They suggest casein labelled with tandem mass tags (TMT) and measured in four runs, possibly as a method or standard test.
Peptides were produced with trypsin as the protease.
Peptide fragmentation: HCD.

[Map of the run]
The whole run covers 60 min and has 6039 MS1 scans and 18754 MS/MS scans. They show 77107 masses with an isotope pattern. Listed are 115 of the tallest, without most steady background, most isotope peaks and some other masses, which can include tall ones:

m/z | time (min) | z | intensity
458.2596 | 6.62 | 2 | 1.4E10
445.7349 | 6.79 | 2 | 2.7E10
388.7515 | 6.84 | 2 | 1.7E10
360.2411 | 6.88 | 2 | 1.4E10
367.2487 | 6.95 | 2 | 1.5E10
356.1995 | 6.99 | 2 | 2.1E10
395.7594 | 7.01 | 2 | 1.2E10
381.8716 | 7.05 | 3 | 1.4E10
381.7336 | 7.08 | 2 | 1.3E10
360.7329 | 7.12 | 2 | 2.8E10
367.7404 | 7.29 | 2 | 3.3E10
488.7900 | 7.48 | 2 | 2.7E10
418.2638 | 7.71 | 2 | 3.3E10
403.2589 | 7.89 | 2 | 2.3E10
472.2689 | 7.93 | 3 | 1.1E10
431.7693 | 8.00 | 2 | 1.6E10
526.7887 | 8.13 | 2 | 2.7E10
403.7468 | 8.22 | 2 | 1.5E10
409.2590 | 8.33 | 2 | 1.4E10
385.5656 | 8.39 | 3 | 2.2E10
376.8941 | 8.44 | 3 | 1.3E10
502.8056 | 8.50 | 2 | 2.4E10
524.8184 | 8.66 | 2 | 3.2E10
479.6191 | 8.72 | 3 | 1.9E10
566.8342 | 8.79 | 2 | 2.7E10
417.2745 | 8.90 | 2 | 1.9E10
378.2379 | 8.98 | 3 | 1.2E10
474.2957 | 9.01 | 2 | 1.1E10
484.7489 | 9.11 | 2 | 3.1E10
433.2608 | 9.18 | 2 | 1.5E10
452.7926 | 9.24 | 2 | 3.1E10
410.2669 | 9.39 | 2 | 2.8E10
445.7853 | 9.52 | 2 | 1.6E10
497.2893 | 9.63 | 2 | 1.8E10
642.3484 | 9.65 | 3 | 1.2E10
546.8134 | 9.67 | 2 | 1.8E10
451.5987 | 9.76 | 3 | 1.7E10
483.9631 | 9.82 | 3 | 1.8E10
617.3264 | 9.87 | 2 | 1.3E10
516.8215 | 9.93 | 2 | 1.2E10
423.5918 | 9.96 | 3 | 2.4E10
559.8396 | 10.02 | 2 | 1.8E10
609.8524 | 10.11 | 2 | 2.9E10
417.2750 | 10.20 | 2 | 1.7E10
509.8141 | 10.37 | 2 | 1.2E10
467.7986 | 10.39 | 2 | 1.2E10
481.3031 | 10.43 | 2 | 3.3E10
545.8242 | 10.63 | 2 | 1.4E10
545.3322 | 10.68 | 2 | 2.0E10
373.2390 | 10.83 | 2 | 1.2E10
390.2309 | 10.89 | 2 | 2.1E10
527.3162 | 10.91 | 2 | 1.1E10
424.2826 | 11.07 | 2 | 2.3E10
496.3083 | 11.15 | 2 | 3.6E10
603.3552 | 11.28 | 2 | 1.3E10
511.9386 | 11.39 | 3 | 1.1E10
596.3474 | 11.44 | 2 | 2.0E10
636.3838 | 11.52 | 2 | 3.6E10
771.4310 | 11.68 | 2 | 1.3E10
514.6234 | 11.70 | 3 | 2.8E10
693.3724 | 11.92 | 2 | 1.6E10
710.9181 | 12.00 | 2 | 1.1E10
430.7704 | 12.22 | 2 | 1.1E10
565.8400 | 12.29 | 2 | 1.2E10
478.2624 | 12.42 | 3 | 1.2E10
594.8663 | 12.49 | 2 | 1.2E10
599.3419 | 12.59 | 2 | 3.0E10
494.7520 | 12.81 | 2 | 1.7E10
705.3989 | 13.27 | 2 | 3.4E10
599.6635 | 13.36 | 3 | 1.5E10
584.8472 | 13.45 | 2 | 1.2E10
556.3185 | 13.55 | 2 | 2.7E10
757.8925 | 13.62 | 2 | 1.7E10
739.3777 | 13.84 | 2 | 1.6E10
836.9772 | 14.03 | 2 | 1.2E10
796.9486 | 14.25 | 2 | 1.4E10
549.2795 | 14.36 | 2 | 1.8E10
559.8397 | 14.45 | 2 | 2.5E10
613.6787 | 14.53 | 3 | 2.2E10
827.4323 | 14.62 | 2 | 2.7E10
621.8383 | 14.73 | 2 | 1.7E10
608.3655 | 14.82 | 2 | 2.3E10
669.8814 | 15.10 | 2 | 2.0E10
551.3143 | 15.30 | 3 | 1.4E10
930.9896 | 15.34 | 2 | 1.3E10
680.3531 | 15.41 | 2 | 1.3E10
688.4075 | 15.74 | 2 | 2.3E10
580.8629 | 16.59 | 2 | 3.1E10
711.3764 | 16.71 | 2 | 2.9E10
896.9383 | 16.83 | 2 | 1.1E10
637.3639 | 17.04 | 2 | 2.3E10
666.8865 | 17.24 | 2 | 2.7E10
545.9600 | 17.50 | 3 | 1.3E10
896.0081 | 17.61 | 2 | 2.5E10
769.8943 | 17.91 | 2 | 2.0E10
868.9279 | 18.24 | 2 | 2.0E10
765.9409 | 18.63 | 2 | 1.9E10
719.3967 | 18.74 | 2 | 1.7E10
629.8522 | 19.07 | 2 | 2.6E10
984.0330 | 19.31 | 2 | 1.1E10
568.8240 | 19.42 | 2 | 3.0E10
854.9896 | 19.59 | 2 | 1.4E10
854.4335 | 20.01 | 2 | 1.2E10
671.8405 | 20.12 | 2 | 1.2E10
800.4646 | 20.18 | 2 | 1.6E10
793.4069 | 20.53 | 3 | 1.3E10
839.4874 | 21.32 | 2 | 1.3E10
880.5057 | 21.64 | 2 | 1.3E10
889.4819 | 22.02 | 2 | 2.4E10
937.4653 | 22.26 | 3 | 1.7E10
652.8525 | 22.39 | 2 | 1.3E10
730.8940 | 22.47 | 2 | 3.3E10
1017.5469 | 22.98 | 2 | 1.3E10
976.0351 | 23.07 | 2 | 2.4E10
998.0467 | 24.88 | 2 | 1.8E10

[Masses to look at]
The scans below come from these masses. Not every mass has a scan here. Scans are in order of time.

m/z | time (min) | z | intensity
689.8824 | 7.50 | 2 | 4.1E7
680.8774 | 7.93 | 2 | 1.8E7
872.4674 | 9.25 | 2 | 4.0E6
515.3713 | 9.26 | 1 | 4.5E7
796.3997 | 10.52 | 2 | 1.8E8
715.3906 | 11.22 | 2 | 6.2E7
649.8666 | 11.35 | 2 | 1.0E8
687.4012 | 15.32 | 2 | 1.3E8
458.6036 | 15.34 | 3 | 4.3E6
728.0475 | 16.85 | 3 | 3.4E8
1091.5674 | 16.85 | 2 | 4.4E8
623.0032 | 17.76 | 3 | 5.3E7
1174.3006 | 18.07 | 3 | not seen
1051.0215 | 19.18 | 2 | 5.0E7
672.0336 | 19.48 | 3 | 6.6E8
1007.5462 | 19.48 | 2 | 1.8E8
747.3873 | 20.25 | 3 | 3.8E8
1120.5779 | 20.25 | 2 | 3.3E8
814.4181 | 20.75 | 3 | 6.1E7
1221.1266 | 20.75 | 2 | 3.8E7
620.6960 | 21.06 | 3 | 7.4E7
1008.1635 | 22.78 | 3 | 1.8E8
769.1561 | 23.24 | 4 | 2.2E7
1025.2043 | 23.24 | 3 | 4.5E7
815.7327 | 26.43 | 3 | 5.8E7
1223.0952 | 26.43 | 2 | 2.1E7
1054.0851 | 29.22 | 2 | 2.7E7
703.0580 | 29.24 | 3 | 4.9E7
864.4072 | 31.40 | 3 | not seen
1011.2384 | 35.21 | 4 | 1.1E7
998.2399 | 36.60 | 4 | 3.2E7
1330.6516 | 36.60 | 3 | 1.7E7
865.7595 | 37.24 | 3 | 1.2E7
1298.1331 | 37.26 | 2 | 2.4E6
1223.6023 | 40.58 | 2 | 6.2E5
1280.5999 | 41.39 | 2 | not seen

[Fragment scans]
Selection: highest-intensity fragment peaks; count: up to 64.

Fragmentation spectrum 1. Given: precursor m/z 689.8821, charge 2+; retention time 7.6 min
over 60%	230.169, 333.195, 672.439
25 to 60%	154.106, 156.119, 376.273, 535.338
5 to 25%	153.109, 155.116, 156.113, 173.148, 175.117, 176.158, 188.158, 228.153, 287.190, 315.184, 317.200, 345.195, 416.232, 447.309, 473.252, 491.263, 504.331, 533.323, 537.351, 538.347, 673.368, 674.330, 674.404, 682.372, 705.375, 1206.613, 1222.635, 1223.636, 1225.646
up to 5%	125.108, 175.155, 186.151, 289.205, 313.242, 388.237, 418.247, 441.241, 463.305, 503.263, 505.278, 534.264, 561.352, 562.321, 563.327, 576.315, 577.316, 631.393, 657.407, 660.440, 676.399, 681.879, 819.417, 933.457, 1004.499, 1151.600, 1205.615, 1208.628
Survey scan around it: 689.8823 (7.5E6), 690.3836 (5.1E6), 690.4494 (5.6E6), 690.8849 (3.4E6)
Candidates:
1. [TMT6plex]-STSAQNNAK[TMT6plex] | 85%
2. something else | 15%
Ion assignments:
230.169  tag ion
289.205  a1
317.200  b1
376.273  y1
418.247  b2
447.309  y2
505.278  b3
561.352  y3
576.315  b4

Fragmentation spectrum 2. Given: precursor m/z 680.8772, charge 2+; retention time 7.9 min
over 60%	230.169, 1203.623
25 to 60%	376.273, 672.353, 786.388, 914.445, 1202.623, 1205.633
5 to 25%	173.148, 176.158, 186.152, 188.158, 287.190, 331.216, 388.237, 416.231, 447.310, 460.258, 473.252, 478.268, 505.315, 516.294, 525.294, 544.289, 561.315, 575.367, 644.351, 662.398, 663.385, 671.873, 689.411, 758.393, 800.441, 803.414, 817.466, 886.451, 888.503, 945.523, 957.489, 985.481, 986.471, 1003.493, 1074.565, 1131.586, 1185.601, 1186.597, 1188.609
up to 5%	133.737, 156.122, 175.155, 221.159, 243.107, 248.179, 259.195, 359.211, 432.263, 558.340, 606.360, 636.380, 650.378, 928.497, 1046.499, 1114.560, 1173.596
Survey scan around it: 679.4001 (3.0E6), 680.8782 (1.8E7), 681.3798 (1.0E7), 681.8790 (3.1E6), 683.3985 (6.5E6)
Candidates:
1. [TMT6plex]-GEGAQNQAK[TMT6plex] | 99%
Ion assignments:
230.169  tag ion
243.107  int(QN)
259.195  a1
287.190  b1
376.273  y1
388.237  a2
416.231  b2
447.310  y2
473.252  b3
516.294  a4
544.289  b4
558.340  y3-NH3
575.367  y3
671.873  parent-H2O(2+)
689.411  y4
758.393  a6
786.388  b6
800.441  y5-NH3
817.466  y5
886.451  a7
888.503  y6
914.445  b7
928.497  y7-NH3
945.523  y7
957.489  a8
985.481  b8
1074.565  y8

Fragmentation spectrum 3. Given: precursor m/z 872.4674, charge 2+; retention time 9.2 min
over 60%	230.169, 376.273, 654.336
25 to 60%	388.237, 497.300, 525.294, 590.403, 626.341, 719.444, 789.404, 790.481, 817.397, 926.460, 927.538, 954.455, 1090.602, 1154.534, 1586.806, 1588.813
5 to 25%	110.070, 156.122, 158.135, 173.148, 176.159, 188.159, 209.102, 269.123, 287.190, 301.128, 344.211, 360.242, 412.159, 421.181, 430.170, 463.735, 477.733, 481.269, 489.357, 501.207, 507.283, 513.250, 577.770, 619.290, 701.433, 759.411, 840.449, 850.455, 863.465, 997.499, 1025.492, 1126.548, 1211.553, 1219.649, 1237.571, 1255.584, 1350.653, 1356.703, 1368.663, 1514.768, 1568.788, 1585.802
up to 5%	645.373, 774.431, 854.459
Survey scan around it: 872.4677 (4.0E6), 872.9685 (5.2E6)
Candidates:
1. [TMT6plex]-GTHEYHAETIK[TMT6plex] | 99%
Ion assignments:
110.070  imm(H)
209.102  int(HA)
230.169  tag ion
287.190  b1
301.128  int(YH)
360.242  a2
376.273  y1
388.237  b2
412.159  int(HEY-H2O)
430.170  int(HEY)
477.733  b6(2+)
489.357  y2
497.300  a3
501.207  int(EYHA)
507.283  b3-H2O
513.250  b7(2+)
525.294  b3
577.770  b8(2+)
590.403  y3
619.290  b9-H2O(2+)
626.341  a4
654.336  b4
701.433  y4-H2O
719.444  y4
789.404  a5
790.481  y5
817.397  b5
863.465  parent-H2O(2+)
926.460  a6
927.538  y6
954.455  b6
997.499  a7
1025.492  b7
1090.602  y7
1154.534  b8
1219.649  y8
1237.571  b9-H2O
1255.584  b9
1350.653  b10-H2O
1356.703  y9
1368.663  b10

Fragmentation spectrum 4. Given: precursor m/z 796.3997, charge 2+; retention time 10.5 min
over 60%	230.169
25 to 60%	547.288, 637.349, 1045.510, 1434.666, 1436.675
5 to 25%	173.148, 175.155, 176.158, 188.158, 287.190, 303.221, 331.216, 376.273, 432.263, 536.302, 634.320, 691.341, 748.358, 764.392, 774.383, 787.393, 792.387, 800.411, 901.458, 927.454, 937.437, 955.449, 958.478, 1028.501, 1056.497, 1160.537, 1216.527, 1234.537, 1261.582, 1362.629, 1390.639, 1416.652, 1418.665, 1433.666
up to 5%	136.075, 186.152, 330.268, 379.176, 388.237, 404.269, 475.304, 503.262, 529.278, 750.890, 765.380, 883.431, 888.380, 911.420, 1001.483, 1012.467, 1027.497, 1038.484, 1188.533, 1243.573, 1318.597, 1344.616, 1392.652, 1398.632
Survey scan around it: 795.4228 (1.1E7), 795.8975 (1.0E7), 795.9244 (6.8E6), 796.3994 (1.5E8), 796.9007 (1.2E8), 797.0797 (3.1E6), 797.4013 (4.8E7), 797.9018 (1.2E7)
Candidates:
1. [TMT6plex]-TTDSGTYTC[Carbamidomethyl]K[TMT6plex] | 99%
Ion assignments:
136.075  imm(Y)
230.169  tag ion
303.221  a1
331.216  b1
376.273  y1
404.269  a2
432.263  b2
529.278  b3-H2O
536.302  y2
547.288  b3
634.320  b4
637.349  y3
691.341  b5
764.392  a6
774.383  b6-H2O
787.393  parent-H2O(2+)
792.387  b6
800.411  y4
901.458  y5
927.454  a7
937.437  b7-H2O
955.449  b7
958.478  y6
1027.497  y7-H2O
1028.501  a8
1038.484  b8-H2O
1045.510  y7
1056.497  b8
1160.537  y8
1188.533  a9
1216.527  b9
1243.573  y9-H2O
1261.582  y9

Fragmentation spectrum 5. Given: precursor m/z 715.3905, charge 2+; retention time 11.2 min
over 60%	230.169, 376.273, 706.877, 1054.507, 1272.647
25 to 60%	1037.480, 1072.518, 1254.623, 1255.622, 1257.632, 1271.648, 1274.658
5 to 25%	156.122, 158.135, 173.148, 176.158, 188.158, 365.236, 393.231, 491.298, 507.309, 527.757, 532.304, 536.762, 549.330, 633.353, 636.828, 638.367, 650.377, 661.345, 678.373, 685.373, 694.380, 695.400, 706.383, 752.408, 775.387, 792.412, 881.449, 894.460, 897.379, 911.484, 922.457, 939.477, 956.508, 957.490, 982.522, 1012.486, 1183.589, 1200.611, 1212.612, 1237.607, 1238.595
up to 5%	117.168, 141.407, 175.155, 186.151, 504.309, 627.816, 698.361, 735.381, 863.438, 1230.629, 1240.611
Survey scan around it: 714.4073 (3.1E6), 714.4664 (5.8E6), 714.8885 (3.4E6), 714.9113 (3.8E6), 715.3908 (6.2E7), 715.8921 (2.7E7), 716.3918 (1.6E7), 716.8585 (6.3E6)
Candidates:
1. [TMT6plex]-YRENFDK[TMT6plex] | 99%
Ion assignments:
230.169  tag ion
365.236  a1
376.273  y1
393.231  b1
491.298  y2
527.757  b6(2+)
532.304  b2-NH3
549.330  b2
638.367  y3
650.377  a3
661.345  b3-NH3
678.373  b3
706.383  parent-H2O(2+)
706.877  parent-NH3(2+)
735.381  y4-NH3
752.408  y4
775.387  b4-NH3
792.412  b4
863.438  y5-H2O
881.449  y5
911.484  a5
922.457  b5-NH3
939.477  b5
1037.480  b6-NH3
1054.507  b6

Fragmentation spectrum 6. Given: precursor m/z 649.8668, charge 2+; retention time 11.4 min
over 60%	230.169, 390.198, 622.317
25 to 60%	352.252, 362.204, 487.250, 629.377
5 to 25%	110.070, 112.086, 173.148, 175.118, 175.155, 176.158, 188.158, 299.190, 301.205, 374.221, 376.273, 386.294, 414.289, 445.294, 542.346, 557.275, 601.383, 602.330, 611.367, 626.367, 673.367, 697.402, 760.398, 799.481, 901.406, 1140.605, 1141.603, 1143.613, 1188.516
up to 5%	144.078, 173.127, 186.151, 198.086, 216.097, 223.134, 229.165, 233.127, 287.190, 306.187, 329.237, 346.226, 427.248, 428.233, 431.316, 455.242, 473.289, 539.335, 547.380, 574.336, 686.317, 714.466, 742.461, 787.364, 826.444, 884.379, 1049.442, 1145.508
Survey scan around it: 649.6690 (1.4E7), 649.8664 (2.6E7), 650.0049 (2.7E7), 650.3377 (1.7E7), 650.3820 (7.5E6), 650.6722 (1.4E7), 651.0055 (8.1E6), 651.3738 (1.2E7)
Candidates:
1. [TMT6plex]-GSVEASYK[TMT6plex] | 90%
Ion assignments:
230.169  tag ion
287.190  b1
346.226  a2
374.221  b2
376.273  y1
445.294  a3
473.289  b3
539.335  y2
574.336  a4
602.330  b4
626.367  y3
673.367  b5
697.402  y4
760.398  b6
826.444  y5

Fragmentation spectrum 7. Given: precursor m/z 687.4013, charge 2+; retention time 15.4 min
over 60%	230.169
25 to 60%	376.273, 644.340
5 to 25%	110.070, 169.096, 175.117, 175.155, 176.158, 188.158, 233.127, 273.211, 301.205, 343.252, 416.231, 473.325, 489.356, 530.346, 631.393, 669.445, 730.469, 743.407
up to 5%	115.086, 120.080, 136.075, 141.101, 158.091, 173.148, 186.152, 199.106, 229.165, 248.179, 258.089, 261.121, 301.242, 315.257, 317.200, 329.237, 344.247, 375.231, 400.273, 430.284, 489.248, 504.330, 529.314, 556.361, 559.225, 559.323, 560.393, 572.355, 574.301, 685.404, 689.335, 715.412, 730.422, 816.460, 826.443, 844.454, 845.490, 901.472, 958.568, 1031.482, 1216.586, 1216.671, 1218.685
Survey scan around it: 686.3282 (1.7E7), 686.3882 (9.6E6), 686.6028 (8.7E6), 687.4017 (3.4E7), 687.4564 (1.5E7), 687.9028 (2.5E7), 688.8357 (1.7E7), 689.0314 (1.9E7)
Candidates:
1. [TMT6plex]-ADLDVTGPK[TMT6plex] | 99%
Ion assignments:
230.169  tag ion
273.211  a1
301.205  b1
376.273  y1
416.231  b2
473.325  y2
529.314  b3
530.346  y3
631.393  y4
644.340  b4
715.412  a5
743.407  b5
816.460  a6
826.443  b6-H2O
844.454  b6
845.490  y6
901.472  b7
958.568  y7

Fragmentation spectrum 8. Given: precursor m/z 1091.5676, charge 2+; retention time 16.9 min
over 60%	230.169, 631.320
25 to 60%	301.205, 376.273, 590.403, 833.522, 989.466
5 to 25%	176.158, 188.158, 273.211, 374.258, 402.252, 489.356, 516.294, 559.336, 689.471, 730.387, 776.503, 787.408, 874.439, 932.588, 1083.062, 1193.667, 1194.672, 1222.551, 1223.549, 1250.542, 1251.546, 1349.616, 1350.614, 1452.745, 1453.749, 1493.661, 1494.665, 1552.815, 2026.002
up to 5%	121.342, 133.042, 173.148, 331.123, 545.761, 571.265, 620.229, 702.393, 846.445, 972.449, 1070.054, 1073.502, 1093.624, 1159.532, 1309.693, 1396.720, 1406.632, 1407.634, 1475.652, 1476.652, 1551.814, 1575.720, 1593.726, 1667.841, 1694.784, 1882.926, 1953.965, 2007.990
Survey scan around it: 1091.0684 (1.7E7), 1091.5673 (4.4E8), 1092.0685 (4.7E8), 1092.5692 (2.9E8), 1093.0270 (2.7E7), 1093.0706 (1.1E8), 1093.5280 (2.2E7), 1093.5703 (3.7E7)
Candidates:
1. [TMT6plex]-ATNDVGSDTC[Carbamidomethyl]VGSVTLK[TMT6plex] | 99%
Ion assignments:
133.042  imm(C(cam))
230.169  tag ion
273.211  a1
301.205  b1
331.123  int(TND)
374.258  a2
376.273  y1
402.252  b2
489.356  y2
516.294  b3
590.403  y3
631.320  b4
689.471  y4
702.393  a5
730.387  b5
776.503  y5
787.408  b6
833.522  y6
846.445  a7
874.439  b7
932.588  y7
972.449  b8-NH3
989.466  b8
1083.062  parent-NH3(2+)
1193.667  y9
1194.672  y9 isotope
1222.551  a10
1223.549  a10 isotope
1250.542  b10
1251.546  b10 isotope
1349.616  b11
1350.614  b11 isotope
1406.632  b12
1407.634  b12 isotope
1452.745  y12
1453.749  y12 isotope
1475.652  b13-H2O
1476.652  b13-H2O isotope
1493.661  b13
1494.665  b13 isotope
1551.814  y13

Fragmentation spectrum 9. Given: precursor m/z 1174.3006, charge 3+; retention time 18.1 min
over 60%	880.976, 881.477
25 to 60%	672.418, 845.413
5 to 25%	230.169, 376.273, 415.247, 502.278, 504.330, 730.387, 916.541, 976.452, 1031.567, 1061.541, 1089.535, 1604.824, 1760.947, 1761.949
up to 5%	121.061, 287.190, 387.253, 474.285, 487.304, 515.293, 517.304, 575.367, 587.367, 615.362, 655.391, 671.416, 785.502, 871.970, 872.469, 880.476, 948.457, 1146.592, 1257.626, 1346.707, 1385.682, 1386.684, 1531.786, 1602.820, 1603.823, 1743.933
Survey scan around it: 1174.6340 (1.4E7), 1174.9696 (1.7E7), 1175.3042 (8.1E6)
Candidates: not identified

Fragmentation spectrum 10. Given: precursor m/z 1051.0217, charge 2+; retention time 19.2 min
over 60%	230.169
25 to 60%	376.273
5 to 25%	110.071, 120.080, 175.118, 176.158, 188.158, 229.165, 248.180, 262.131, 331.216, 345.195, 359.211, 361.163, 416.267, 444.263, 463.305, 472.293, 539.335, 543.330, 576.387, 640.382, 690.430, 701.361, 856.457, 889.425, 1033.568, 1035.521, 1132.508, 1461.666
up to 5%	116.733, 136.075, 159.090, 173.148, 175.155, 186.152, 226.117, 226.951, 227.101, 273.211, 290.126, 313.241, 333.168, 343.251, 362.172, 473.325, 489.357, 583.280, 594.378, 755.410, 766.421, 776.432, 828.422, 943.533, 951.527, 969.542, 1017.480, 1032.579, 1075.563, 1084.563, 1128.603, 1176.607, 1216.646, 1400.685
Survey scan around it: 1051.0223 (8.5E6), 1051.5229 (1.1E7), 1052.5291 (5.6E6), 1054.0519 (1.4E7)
Candidates:
1. [TMT6plex]-EIGGDGMQDITDTYK[TMT6plex] | 99%
Ion assignments:
136.075  imm(Y)
230.169  tag ion
331.216  a1
359.211  b1
376.273  y1
472.293  b2
539.335  y2
640.382  y3
701.361  b5
755.410  y4
856.457  y5
889.425  b7
951.527  y6-H2O
969.542  y6
1017.480  b8
1084.563  y7
1132.508  b9
1400.685  y10
1461.666  b12

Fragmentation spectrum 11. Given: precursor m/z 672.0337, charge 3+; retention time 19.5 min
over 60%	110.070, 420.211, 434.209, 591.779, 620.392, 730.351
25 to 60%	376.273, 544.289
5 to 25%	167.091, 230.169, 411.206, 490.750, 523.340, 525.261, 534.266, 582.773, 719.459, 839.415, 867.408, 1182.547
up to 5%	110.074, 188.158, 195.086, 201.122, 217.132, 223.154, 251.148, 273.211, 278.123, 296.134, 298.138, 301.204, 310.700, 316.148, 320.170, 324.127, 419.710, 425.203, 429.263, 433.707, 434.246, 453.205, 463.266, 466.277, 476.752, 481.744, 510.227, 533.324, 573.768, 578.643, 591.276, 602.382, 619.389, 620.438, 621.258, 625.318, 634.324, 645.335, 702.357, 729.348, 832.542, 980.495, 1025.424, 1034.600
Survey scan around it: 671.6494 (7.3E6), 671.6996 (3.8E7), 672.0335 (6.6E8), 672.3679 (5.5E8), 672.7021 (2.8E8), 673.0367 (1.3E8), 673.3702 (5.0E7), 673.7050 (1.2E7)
Candidates:
1. [TMT6plex]-AQDEGHLSDIVPFK[TMT6plex] | 99%
Ion assignments:
110.070  imm(H)
167.091  int(GH-CO)
195.086  int(GH)
201.122  int(LS)
223.154  int(HL-CO)
230.169  tag ion
251.148  int(HL)
273.211  a1
298.138  int(LSD-H2O)
301.204  b1
310.700  y3(2+)
316.148  int(LSD)
324.127  int(EGH)
376.273  y1
425.203  b6-H2O(2+)
429.263  b2
434.209  b6(2+)
453.205  int(HLSD)
481.744  b7-H2O(2+)
490.750  b7(2+)
523.340  y2
525.261  b8-H2O(2+)
534.266  b8(2+)
544.289  b3
582.773  b9-H2O(2+)
591.779  b9(2+)
602.382  y3-H2O
620.392  y3
702.357  a5
719.459  y4
730.351  b5
832.542  y5
839.415  a6
867.408  b6
980.495  b7
1034.600  y7
1182.547  b9

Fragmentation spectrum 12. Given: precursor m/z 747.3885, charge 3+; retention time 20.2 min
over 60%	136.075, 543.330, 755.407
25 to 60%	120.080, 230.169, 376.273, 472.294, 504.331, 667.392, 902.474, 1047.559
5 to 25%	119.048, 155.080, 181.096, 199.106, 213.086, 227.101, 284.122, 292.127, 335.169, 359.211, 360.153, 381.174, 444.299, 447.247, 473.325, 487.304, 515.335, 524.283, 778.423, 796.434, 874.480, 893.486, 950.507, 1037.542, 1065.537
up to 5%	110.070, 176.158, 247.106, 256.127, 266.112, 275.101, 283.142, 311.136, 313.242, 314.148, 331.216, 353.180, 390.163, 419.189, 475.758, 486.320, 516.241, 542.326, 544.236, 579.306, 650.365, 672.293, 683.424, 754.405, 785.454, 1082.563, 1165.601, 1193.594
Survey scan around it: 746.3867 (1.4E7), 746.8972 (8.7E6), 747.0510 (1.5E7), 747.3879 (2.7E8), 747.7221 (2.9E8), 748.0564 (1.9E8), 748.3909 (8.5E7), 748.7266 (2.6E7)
Candidates:
1. [TMT6plex]-ELAPDFYQPGPEYQK[TMT6plex] | 99%
Ion assignments:
120.080  imm(F)
136.075  imm(Y)
155.080  int(PG)
199.106  int(PE-CO)
213.086  int(PD)
227.101  int(PE)
230.169  tag ion
283.142  int(FY-CO)
284.122  int(APD)
292.127  int(YQ)
311.136  int(FY)
331.216  a1
359.211  b1
360.153  int(PDF)
376.273  y1
381.174  int(PGPE)
390.163  int(PEY)
444.299  a2
447.247  y5(2+)
472.294  b2
475.758  y6(2+)
486.320  y2-H2O
487.304  y2-NH3
504.331  y2
515.335  a3
524.283  y7(2+)
543.330  b3
544.236  int(PGPEY)
579.306  y8-H2O(2+)
650.365  y3-NH3
667.392  y3
672.293  int(PGPEYQ)
755.407  b5
778.423  y4-H2O
796.434  y4
874.480  a6
893.486  y5
902.474  b6
950.507  y6
1037.542  a7
1047.559  y7
1065.537  b7
1165.601  a8
1193.594  b8

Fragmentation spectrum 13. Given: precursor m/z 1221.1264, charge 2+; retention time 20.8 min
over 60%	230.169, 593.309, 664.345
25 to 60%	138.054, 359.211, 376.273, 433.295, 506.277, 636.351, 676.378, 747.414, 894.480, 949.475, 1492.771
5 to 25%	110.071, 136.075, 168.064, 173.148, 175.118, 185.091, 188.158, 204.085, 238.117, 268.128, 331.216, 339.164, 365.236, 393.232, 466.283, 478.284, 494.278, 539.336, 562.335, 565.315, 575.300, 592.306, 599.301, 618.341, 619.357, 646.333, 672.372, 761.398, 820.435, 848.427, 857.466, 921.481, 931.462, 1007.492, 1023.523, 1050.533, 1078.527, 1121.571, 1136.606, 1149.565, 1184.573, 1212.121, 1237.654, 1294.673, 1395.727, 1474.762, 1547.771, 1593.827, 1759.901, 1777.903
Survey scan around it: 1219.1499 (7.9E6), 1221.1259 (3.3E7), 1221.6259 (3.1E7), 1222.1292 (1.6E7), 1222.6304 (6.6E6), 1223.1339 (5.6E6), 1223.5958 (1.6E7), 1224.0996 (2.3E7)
Candidates:
1. [TMT6plex]-EFSAPSTPTGTLEFAGGEGK[TMT6plex] | 99%
Ion assignments:
185.091  int(PS)
230.169  tag ion
331.216  a1
359.211  b1
376.273  y1
433.295  y2
478.284  a2
506.277  b2
562.335  y3
565.315  a3
575.300  b3-H2O
593.309  b3
599.301  int(PTGTLE)
619.357  y4
636.351  a4
646.333  b4-H2O
664.345  b4
676.378  y5
747.414  y6
761.398  b5
820.435  a6
848.427  b6
894.480  y7
921.481  a7
931.462  b7-H2O
949.475  b7
1023.523  y8
1136.606  y9
1212.121  parent-H2O(2+)
1237.654  y10
1294.673  y11
1395.727  y12
1474.762  y13-H2O
1492.771  y13
1547.771  b13
1593.827  y14
1759.901  y16-H2O
1777.903  y16

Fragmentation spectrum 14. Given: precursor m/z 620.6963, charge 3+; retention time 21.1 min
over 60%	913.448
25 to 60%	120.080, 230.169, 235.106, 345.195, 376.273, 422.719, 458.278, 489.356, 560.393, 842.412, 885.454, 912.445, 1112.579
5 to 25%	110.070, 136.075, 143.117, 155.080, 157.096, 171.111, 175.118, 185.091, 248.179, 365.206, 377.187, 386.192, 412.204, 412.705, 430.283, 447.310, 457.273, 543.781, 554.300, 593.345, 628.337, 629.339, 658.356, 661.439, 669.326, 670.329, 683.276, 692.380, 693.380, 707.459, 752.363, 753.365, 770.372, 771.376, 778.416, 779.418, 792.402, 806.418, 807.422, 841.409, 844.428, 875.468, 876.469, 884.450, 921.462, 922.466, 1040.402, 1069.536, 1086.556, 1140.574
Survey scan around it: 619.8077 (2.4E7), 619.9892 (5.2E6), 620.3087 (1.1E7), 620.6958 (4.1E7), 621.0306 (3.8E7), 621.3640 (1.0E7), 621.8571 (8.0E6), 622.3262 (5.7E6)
Candidates:
1. [TMT6plex]-RDIDDLELTLAK[TMT6plex] | 98%
Ion assignments:
230.169  tag ion
365.206  b4(2+)
376.273  y1
422.719  b5(2+)
430.283  y2-NH3
447.310  y2
543.781  b7(2+)
560.393  y3
661.439  y4
844.428  b5
1069.536  b7-NH3
1086.556  b7

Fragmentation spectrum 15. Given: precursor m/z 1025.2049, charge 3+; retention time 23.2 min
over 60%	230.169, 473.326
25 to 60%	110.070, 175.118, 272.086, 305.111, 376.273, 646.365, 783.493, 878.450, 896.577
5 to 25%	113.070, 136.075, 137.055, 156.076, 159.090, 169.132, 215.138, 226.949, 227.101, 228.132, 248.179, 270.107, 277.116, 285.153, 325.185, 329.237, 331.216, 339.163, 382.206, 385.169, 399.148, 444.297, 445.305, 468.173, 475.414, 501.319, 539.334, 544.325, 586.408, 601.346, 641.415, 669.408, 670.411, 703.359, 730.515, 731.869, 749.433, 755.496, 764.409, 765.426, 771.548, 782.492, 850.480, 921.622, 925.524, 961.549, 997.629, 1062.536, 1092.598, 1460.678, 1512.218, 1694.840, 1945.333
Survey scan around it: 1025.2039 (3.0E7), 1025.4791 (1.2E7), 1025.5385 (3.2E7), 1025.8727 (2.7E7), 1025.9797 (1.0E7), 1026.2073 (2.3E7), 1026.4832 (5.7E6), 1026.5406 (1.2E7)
Candidates:
1. [TMT6plex]-TNVGYNPSPGDEVPVQGVAITFEPK[TMT6plex] | 90%
Ion assignments:
136.075  imm(Y)
228.132  int(GVA)
230.169  tag ion
270.107  int(PGD)
285.153  int(VQG)
325.185  int(PVQ)
331.216  b1
339.163  int(PSPG)
376.273  y1
382.206  int(PVQG)
399.148  int(PGDE)
473.326  y2
544.325  b3
601.346  b4
749.433  y4
764.409  b5
850.480  y5
878.450  b6
1062.536  b8
1460.678  b12

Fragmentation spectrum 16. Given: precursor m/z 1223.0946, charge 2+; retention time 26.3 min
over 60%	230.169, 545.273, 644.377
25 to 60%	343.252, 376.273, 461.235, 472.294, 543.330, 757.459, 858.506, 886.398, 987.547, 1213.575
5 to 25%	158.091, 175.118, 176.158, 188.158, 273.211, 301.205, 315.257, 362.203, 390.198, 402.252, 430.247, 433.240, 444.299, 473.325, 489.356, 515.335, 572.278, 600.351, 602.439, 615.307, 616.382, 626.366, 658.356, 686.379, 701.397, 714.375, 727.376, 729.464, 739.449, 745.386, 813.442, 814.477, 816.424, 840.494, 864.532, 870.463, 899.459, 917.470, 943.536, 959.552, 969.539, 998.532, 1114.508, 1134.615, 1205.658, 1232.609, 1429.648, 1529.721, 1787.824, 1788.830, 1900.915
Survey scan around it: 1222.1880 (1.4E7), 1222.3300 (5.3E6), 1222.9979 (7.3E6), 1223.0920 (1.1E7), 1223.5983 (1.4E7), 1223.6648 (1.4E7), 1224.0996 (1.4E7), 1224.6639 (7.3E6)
Candidates:
1. [TMT6plex]-AEDLSATVTDVVEGQEYSFR | 99%
Ion assignments:
158.091  y1-NH3
175.118  y1
230.169  tag ion
273.211  a1
301.205  b1
402.252  a2
430.247  b2
545.273  b3
572.278  y4
658.356  b4
727.376  b5-H2O
745.386  b5
816.424  b6
886.398  y7
899.459  b7-H2O
917.470  b7
998.532  b8-H2O
1114.508  y9
1213.575  y10
1232.609  b10
1429.648  y12
1787.824  y16
1788.830  y16 isotope
1900.915  y17

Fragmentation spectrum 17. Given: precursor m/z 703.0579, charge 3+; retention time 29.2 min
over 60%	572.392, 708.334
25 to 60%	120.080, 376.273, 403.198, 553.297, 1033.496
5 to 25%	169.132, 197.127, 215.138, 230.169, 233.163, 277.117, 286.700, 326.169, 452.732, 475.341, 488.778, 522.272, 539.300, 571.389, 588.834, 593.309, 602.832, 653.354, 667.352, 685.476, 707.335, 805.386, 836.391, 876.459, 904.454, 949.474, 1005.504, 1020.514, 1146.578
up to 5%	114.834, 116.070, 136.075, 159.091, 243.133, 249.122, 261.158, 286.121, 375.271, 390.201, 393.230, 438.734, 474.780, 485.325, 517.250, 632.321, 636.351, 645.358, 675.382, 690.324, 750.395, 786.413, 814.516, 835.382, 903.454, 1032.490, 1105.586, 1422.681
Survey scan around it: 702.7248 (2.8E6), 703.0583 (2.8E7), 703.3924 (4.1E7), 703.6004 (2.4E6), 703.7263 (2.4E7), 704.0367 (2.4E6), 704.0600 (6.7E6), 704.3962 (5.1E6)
Candidates:
1. [TMT6plex]-YEADPVELFEIPVK[TMT6plex] | 99%
Ion assignments:
120.080  imm(F)
136.075  imm(Y)
169.132  int(PV-CO)
197.127  int(PV)
215.138  int(EL-CO)
230.169  tag ion
233.163  int(LF-CO)
243.133  int(EL)
249.122  int(FE-CO)
261.158  int(LF)
277.117  int(FE)
286.700  y3(2+)
326.169  int(PVE)
376.273  y1
390.201  int(ELF)
393.230  b1
475.341  y2
522.272  b2
572.392  y3
593.309  b3
685.476  y4
690.324  b4-H2O
708.334  b4
805.386  b5
814.516  y5
876.459  a6
904.454  b6
1005.504  a7
1033.496  b7
1146.578  b8
1422.681  b10

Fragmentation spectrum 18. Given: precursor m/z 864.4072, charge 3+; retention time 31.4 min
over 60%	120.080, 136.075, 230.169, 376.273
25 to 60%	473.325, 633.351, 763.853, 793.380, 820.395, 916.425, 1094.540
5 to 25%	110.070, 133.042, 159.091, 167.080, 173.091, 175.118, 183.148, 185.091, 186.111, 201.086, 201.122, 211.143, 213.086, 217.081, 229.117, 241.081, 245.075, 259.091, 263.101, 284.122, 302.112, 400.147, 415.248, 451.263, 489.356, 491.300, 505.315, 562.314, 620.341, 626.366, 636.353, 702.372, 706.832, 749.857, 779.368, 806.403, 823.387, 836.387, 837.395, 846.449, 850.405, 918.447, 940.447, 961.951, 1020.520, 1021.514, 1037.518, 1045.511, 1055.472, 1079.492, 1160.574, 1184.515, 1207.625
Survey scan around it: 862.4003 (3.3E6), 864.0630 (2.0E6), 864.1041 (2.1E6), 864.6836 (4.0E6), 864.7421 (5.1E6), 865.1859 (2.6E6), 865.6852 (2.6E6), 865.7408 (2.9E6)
Candidates:
1. [TMT6plex]-NAFAC[Carbamidomethyl]FDEEAIGTIQEDYLR | 99%
Ion assignments:
120.080  imm(F)
133.042  imm(C(cam))
136.075  imm(Y)
175.118  y1
230.169  tag ion
415.248  b2
451.263  y3
562.314  b3
633.351  b4
793.380  b5
823.387  y6
940.447  b6
1037.518  y8
1055.472  b7
1094.540  y9
1184.515  b8
1207.625  y10

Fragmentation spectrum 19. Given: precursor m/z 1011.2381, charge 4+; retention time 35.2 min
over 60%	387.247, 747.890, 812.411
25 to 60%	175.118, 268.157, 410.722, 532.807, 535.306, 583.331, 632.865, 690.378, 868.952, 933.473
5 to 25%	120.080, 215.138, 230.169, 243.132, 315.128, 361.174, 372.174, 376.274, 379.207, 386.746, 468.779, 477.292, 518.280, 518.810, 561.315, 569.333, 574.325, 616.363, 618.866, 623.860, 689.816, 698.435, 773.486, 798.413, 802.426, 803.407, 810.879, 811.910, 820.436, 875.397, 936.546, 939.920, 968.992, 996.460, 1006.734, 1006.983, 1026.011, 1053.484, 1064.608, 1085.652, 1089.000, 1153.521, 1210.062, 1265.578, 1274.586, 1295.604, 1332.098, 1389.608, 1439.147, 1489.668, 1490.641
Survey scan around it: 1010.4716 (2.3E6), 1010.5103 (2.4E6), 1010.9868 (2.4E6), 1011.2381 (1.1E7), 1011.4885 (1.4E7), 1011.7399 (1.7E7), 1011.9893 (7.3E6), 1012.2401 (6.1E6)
Candidates:
1. [TMT6plex]-K[TMT6plex]ADYQTVDDEIEANIEEIEANEEDIGDGFRR | 99%
Ion assignments:
120.080  imm(F)
175.118  y1
215.138  int(EI-CO)
230.169  tag ion
243.132  int(EI)
268.157  y4(2+)
315.128  int(EAN)
372.174  int(EIE)
387.247  b3(2+)
410.722  y7(2+)
468.779  b4(2+)
518.280  y4-NH3
532.807  b5(2+)
535.306  y4
574.325  b6-H2O(2+)
583.331  b6(2+)
623.860  b7-H2O(2+)
632.865  b7(2+)
689.816  y12(2+)
690.378  b8(2+)
747.890  b9(2+)
773.486  b3
802.426  y7-H2O
803.407  y7-NH3
810.879  y14(2+)
812.411  b10(2+)
820.436  y7
868.952  b11(2+)
875.397  y15(2+)
933.473  b12(2+)
936.546  b4
939.920  y16(2+)
968.992  b13(2+)
996.460  y17(2+)
1006.734  parent-H2O(4+)
1006.983  parent-NH3(4+)
1026.011  b14(2+)
1053.484  y18(2+)
1064.608  b5
1089.000  y19(2+)
1153.521  y20(2+)
1210.062  y21(2+)
1265.578  y22-H2O(2+)
1274.586  y22(2+)
1332.098  y23(2+)
1389.608  y24(2+)
1439.147  y25(2+)
1489.668  y26(2+)
1490.641  y13-NH3

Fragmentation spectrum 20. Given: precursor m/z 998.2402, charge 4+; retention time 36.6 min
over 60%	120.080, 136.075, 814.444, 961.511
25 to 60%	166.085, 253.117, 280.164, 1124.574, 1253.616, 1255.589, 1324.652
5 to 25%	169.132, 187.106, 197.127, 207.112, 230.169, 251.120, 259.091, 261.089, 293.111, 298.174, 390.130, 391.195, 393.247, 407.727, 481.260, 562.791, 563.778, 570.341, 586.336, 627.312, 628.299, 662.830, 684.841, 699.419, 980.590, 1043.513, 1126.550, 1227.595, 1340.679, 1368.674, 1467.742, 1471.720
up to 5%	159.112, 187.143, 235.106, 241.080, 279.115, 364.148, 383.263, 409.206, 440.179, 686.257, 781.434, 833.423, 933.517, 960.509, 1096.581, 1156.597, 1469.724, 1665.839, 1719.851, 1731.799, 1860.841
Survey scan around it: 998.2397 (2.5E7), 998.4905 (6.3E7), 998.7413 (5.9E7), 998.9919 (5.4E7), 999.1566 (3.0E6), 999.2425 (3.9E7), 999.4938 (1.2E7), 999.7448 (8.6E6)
Candidates:
1. [TMT6plex]-LNEIDFYEAFMEEPVTIPDK[TMT6plex]PNSEEEIVSF | 90%
Ion assignments:
120.080  imm(F)
136.075  imm(Y)
159.112  int(VS-CO)
166.085  y1
169.132  int(PV-CO)
187.106  int(VS)
197.127  int(PV)
230.169  tag ion
235.106  y2-H2O
241.080  int(EE-H2O)
251.120  int(FM-CO)
253.117  y2
259.091  int(EE)
261.089  int(ME)
279.115  int(FM)
280.164  int(PVT-H2O)
293.111  int(YE)
298.174  int(PVT)
364.148  int(YEA)
390.130  int(MEE)
440.179  int(FYE)
570.341  int(PDK[TMT6plex])
586.336  b3
686.257  int(PNSEEE)
699.419  b4
781.434  int(PDK[TMT6plex]PN)
814.444  b5
933.517  a6
961.511  b6
1096.581  a7
1124.574  b7
1253.616  b8
1324.652  b9
1471.720  b10
1719.851  y13
1731.799  b12
1860.841  b13

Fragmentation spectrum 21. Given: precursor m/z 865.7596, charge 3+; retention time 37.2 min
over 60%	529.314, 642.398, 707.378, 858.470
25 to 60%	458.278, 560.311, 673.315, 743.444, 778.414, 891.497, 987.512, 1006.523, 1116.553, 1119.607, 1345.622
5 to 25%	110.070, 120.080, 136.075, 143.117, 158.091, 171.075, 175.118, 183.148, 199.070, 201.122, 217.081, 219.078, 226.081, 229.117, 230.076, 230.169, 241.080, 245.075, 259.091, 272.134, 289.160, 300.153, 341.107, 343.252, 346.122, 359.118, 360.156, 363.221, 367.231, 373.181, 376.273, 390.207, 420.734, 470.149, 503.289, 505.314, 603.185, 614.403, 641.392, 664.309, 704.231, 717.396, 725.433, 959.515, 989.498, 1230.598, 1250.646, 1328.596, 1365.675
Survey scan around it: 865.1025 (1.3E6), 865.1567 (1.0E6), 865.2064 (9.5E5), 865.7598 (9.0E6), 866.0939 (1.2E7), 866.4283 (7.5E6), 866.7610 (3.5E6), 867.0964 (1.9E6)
Candidates:
1. [TMT6plex]-LDAITDEENDMLDLAFGLTNR | 99%
Ion assignments:
120.080  imm(F)
158.091  y1-NH3
175.118  y1
199.070  int(TD-H2O)
201.122  int(LD-CO)
217.081  int(TD)
229.117  int(LD)
230.076  int(ND)
230.169  tag ion
241.080  int(EE-H2O)
245.075  int(DE)
259.091  int(EE)
272.134  y2-NH3
289.160  y2
300.153  int(DAI)
341.107  int(END-H2O)
343.252  b1
346.122  int(TDE)
359.118  int(END)
360.156  int(DML)
373.181  y3-NH3
390.207  y3
458.278  b2
503.289  y4
529.314  b3
560.311  y5
614.403  a4
642.398  b4
707.378  y6
725.433  b5-H2O
743.444  b5
778.414  y7
858.470  b6
891.497  y8
959.515  a7
987.512  b7
989.498  y9-NH3
1006.523  y9
1116.553  b8
1119.607  y10
1230.598  b9
1250.646  y11
1328.596  b10-NH3
1345.622  b10
1365.675  y12

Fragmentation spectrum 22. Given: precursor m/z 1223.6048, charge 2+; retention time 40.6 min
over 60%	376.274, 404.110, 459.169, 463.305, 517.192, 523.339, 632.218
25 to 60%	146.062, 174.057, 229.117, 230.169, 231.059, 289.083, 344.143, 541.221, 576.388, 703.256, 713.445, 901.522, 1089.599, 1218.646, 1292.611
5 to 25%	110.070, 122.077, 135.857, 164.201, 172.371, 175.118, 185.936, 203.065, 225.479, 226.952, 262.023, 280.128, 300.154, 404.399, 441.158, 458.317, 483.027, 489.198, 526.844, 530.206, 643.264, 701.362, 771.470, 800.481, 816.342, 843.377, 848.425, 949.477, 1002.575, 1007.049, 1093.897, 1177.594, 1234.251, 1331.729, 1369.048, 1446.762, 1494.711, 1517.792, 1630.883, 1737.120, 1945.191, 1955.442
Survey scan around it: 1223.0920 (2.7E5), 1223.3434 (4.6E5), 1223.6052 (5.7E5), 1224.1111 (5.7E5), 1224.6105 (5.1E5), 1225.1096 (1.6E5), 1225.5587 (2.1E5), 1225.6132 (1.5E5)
Candidates:
1. [Acetyl]-MDDLDALLADLESTTSHISK[TMT6plex] | 99%
Ion assignments:
110.070  imm(H)
146.062  a1
174.057  b1
203.065  int(DD-CO)
229.117  int(DL)
230.169  tag ion
231.059  int(DD)
289.083  b2
300.154  int(LDA)
344.143  int(DDL)
376.274  y1
404.110  b3
459.169  int(DDLD)
463.305  y2
489.198  a4
517.192  b4
576.388  y3
632.218  b5
703.256  b6
713.445  y4
800.481  y5
816.342  b7
901.522  y6
1002.575  y7
1089.599  y8
1218.646  y9
1331.729  y10
1446.762  y11
1517.792  y12
1630.883  y13

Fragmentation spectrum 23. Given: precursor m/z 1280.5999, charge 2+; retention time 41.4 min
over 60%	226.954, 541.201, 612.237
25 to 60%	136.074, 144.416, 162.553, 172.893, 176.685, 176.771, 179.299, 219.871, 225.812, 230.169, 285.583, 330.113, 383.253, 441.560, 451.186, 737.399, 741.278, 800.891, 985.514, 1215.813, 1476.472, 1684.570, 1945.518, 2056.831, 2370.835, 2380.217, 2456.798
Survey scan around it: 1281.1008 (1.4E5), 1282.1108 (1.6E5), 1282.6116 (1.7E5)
Candidates:
1. [Acetyl]-MGFFSENSERNESVVSSPASK[TMT6plex] | 40%
2. something else | 60%
Ion assignments:
230.169  tag ion
612.237  b5
741.278  b6

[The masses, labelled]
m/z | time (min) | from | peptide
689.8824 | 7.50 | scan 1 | [TMT6plex]-STSAQNNAK[TMT6plex]
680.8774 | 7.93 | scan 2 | [TMT6plex]-GEGAQNQAK[TMT6plex]
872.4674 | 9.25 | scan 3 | [TMT6plex]-GTHEYHAETIK[TMT6plex]
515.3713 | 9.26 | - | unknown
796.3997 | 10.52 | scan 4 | [TMT6plex]-TTDSGTYTC[Carbamidomethyl]K[TMT6plex]
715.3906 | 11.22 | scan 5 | [TMT6plex]-YRENFDK[TMT6plex]
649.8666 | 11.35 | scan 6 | [TMT6plex]-GSVEASYK[TMT6plex]
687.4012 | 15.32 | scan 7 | [TMT6plex]-ADLDVTGPK[TMT6plex]
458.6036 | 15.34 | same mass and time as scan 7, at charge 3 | [TMT6plex]-ADLDVTGPK[TMT6plex]
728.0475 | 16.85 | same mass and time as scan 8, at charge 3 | [TMT6plex]-ATNDVGSDTC[Carbamidomethyl]VGSVTLK[TMT6plex]
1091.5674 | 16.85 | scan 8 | [TMT6plex]-ATNDVGSDTC[Carbamidomethyl]VGSVTLK[TMT6plex]
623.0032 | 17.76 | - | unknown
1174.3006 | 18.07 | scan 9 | unknown
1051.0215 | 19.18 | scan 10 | [TMT6plex]-EIGGDGMQDITDTYK[TMT6plex]
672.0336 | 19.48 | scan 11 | [TMT6plex]-AQDEGHLSDIVPFK[TMT6plex]
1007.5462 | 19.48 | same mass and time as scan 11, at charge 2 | [TMT6plex]-AQDEGHLSDIVPFK[TMT6plex]
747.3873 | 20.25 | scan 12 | [TMT6plex]-ELAPDFYQPGPEYQK[TMT6plex]
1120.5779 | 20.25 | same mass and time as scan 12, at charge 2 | [TMT6plex]-ELAPDFYQPGPEYQK[TMT6plex]
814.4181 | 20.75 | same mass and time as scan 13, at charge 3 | [TMT6plex]-EFSAPSTPTGTLEFAGGEGK[TMT6plex]
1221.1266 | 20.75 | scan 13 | [TMT6plex]-EFSAPSTPTGTLEFAGGEGK[TMT6plex]
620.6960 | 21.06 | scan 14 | [TMT6plex]-RDIDDLELTLAK[TMT6plex]
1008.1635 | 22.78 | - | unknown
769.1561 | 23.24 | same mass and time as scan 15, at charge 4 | [TMT6plex]-TNVGYNPSPGDEVPVQGVAITFEPK[TMT6plex]
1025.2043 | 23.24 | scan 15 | [TMT6plex]-TNVGYNPSPGDEVPVQGVAITFEPK[TMT6plex]
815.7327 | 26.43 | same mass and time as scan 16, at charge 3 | [TMT6plex]-AEDLSATVTDVVEGQEYSFR
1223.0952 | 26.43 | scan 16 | [TMT6plex]-AEDLSATVTDVVEGQEYSFR
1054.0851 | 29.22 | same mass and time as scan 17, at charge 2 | [TMT6plex]-YEADPVELFEIPVK[TMT6plex]
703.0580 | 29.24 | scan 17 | [TMT6plex]-YEADPVELFEIPVK[TMT6plex]
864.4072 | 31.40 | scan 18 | [TMT6plex]-NAFAC[Carbamidomethyl]FDEEAIGTIQEDYLR
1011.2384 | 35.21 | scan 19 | [TMT6plex]-K[TMT6plex]ADYQTVDDEIEANIEEIEANEEDIGDGFRR
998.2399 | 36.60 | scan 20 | [TMT6plex]-LNEIDFYEAFMEEPVTIPDK[TMT6plex]PNSEEEIVSF
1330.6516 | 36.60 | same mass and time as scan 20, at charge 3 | [TMT6plex]-LNEIDFYEAFMEEPVTIPDK[TMT6plex]PNSEEEIVSF
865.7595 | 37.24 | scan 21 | [TMT6plex]-LDAITDEENDMLDLAFGLTNR
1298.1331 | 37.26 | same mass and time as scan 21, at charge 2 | [TMT6plex]-LDAITDEENDMLDLAFGLTNR
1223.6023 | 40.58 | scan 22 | [Acetyl]-MDDLDALLADLESTTSHISK[TMT6plex]
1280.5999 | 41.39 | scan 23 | [Acetyl]-MGFFSENSERNESVVSSPASK[TMT6plex] (only a guess)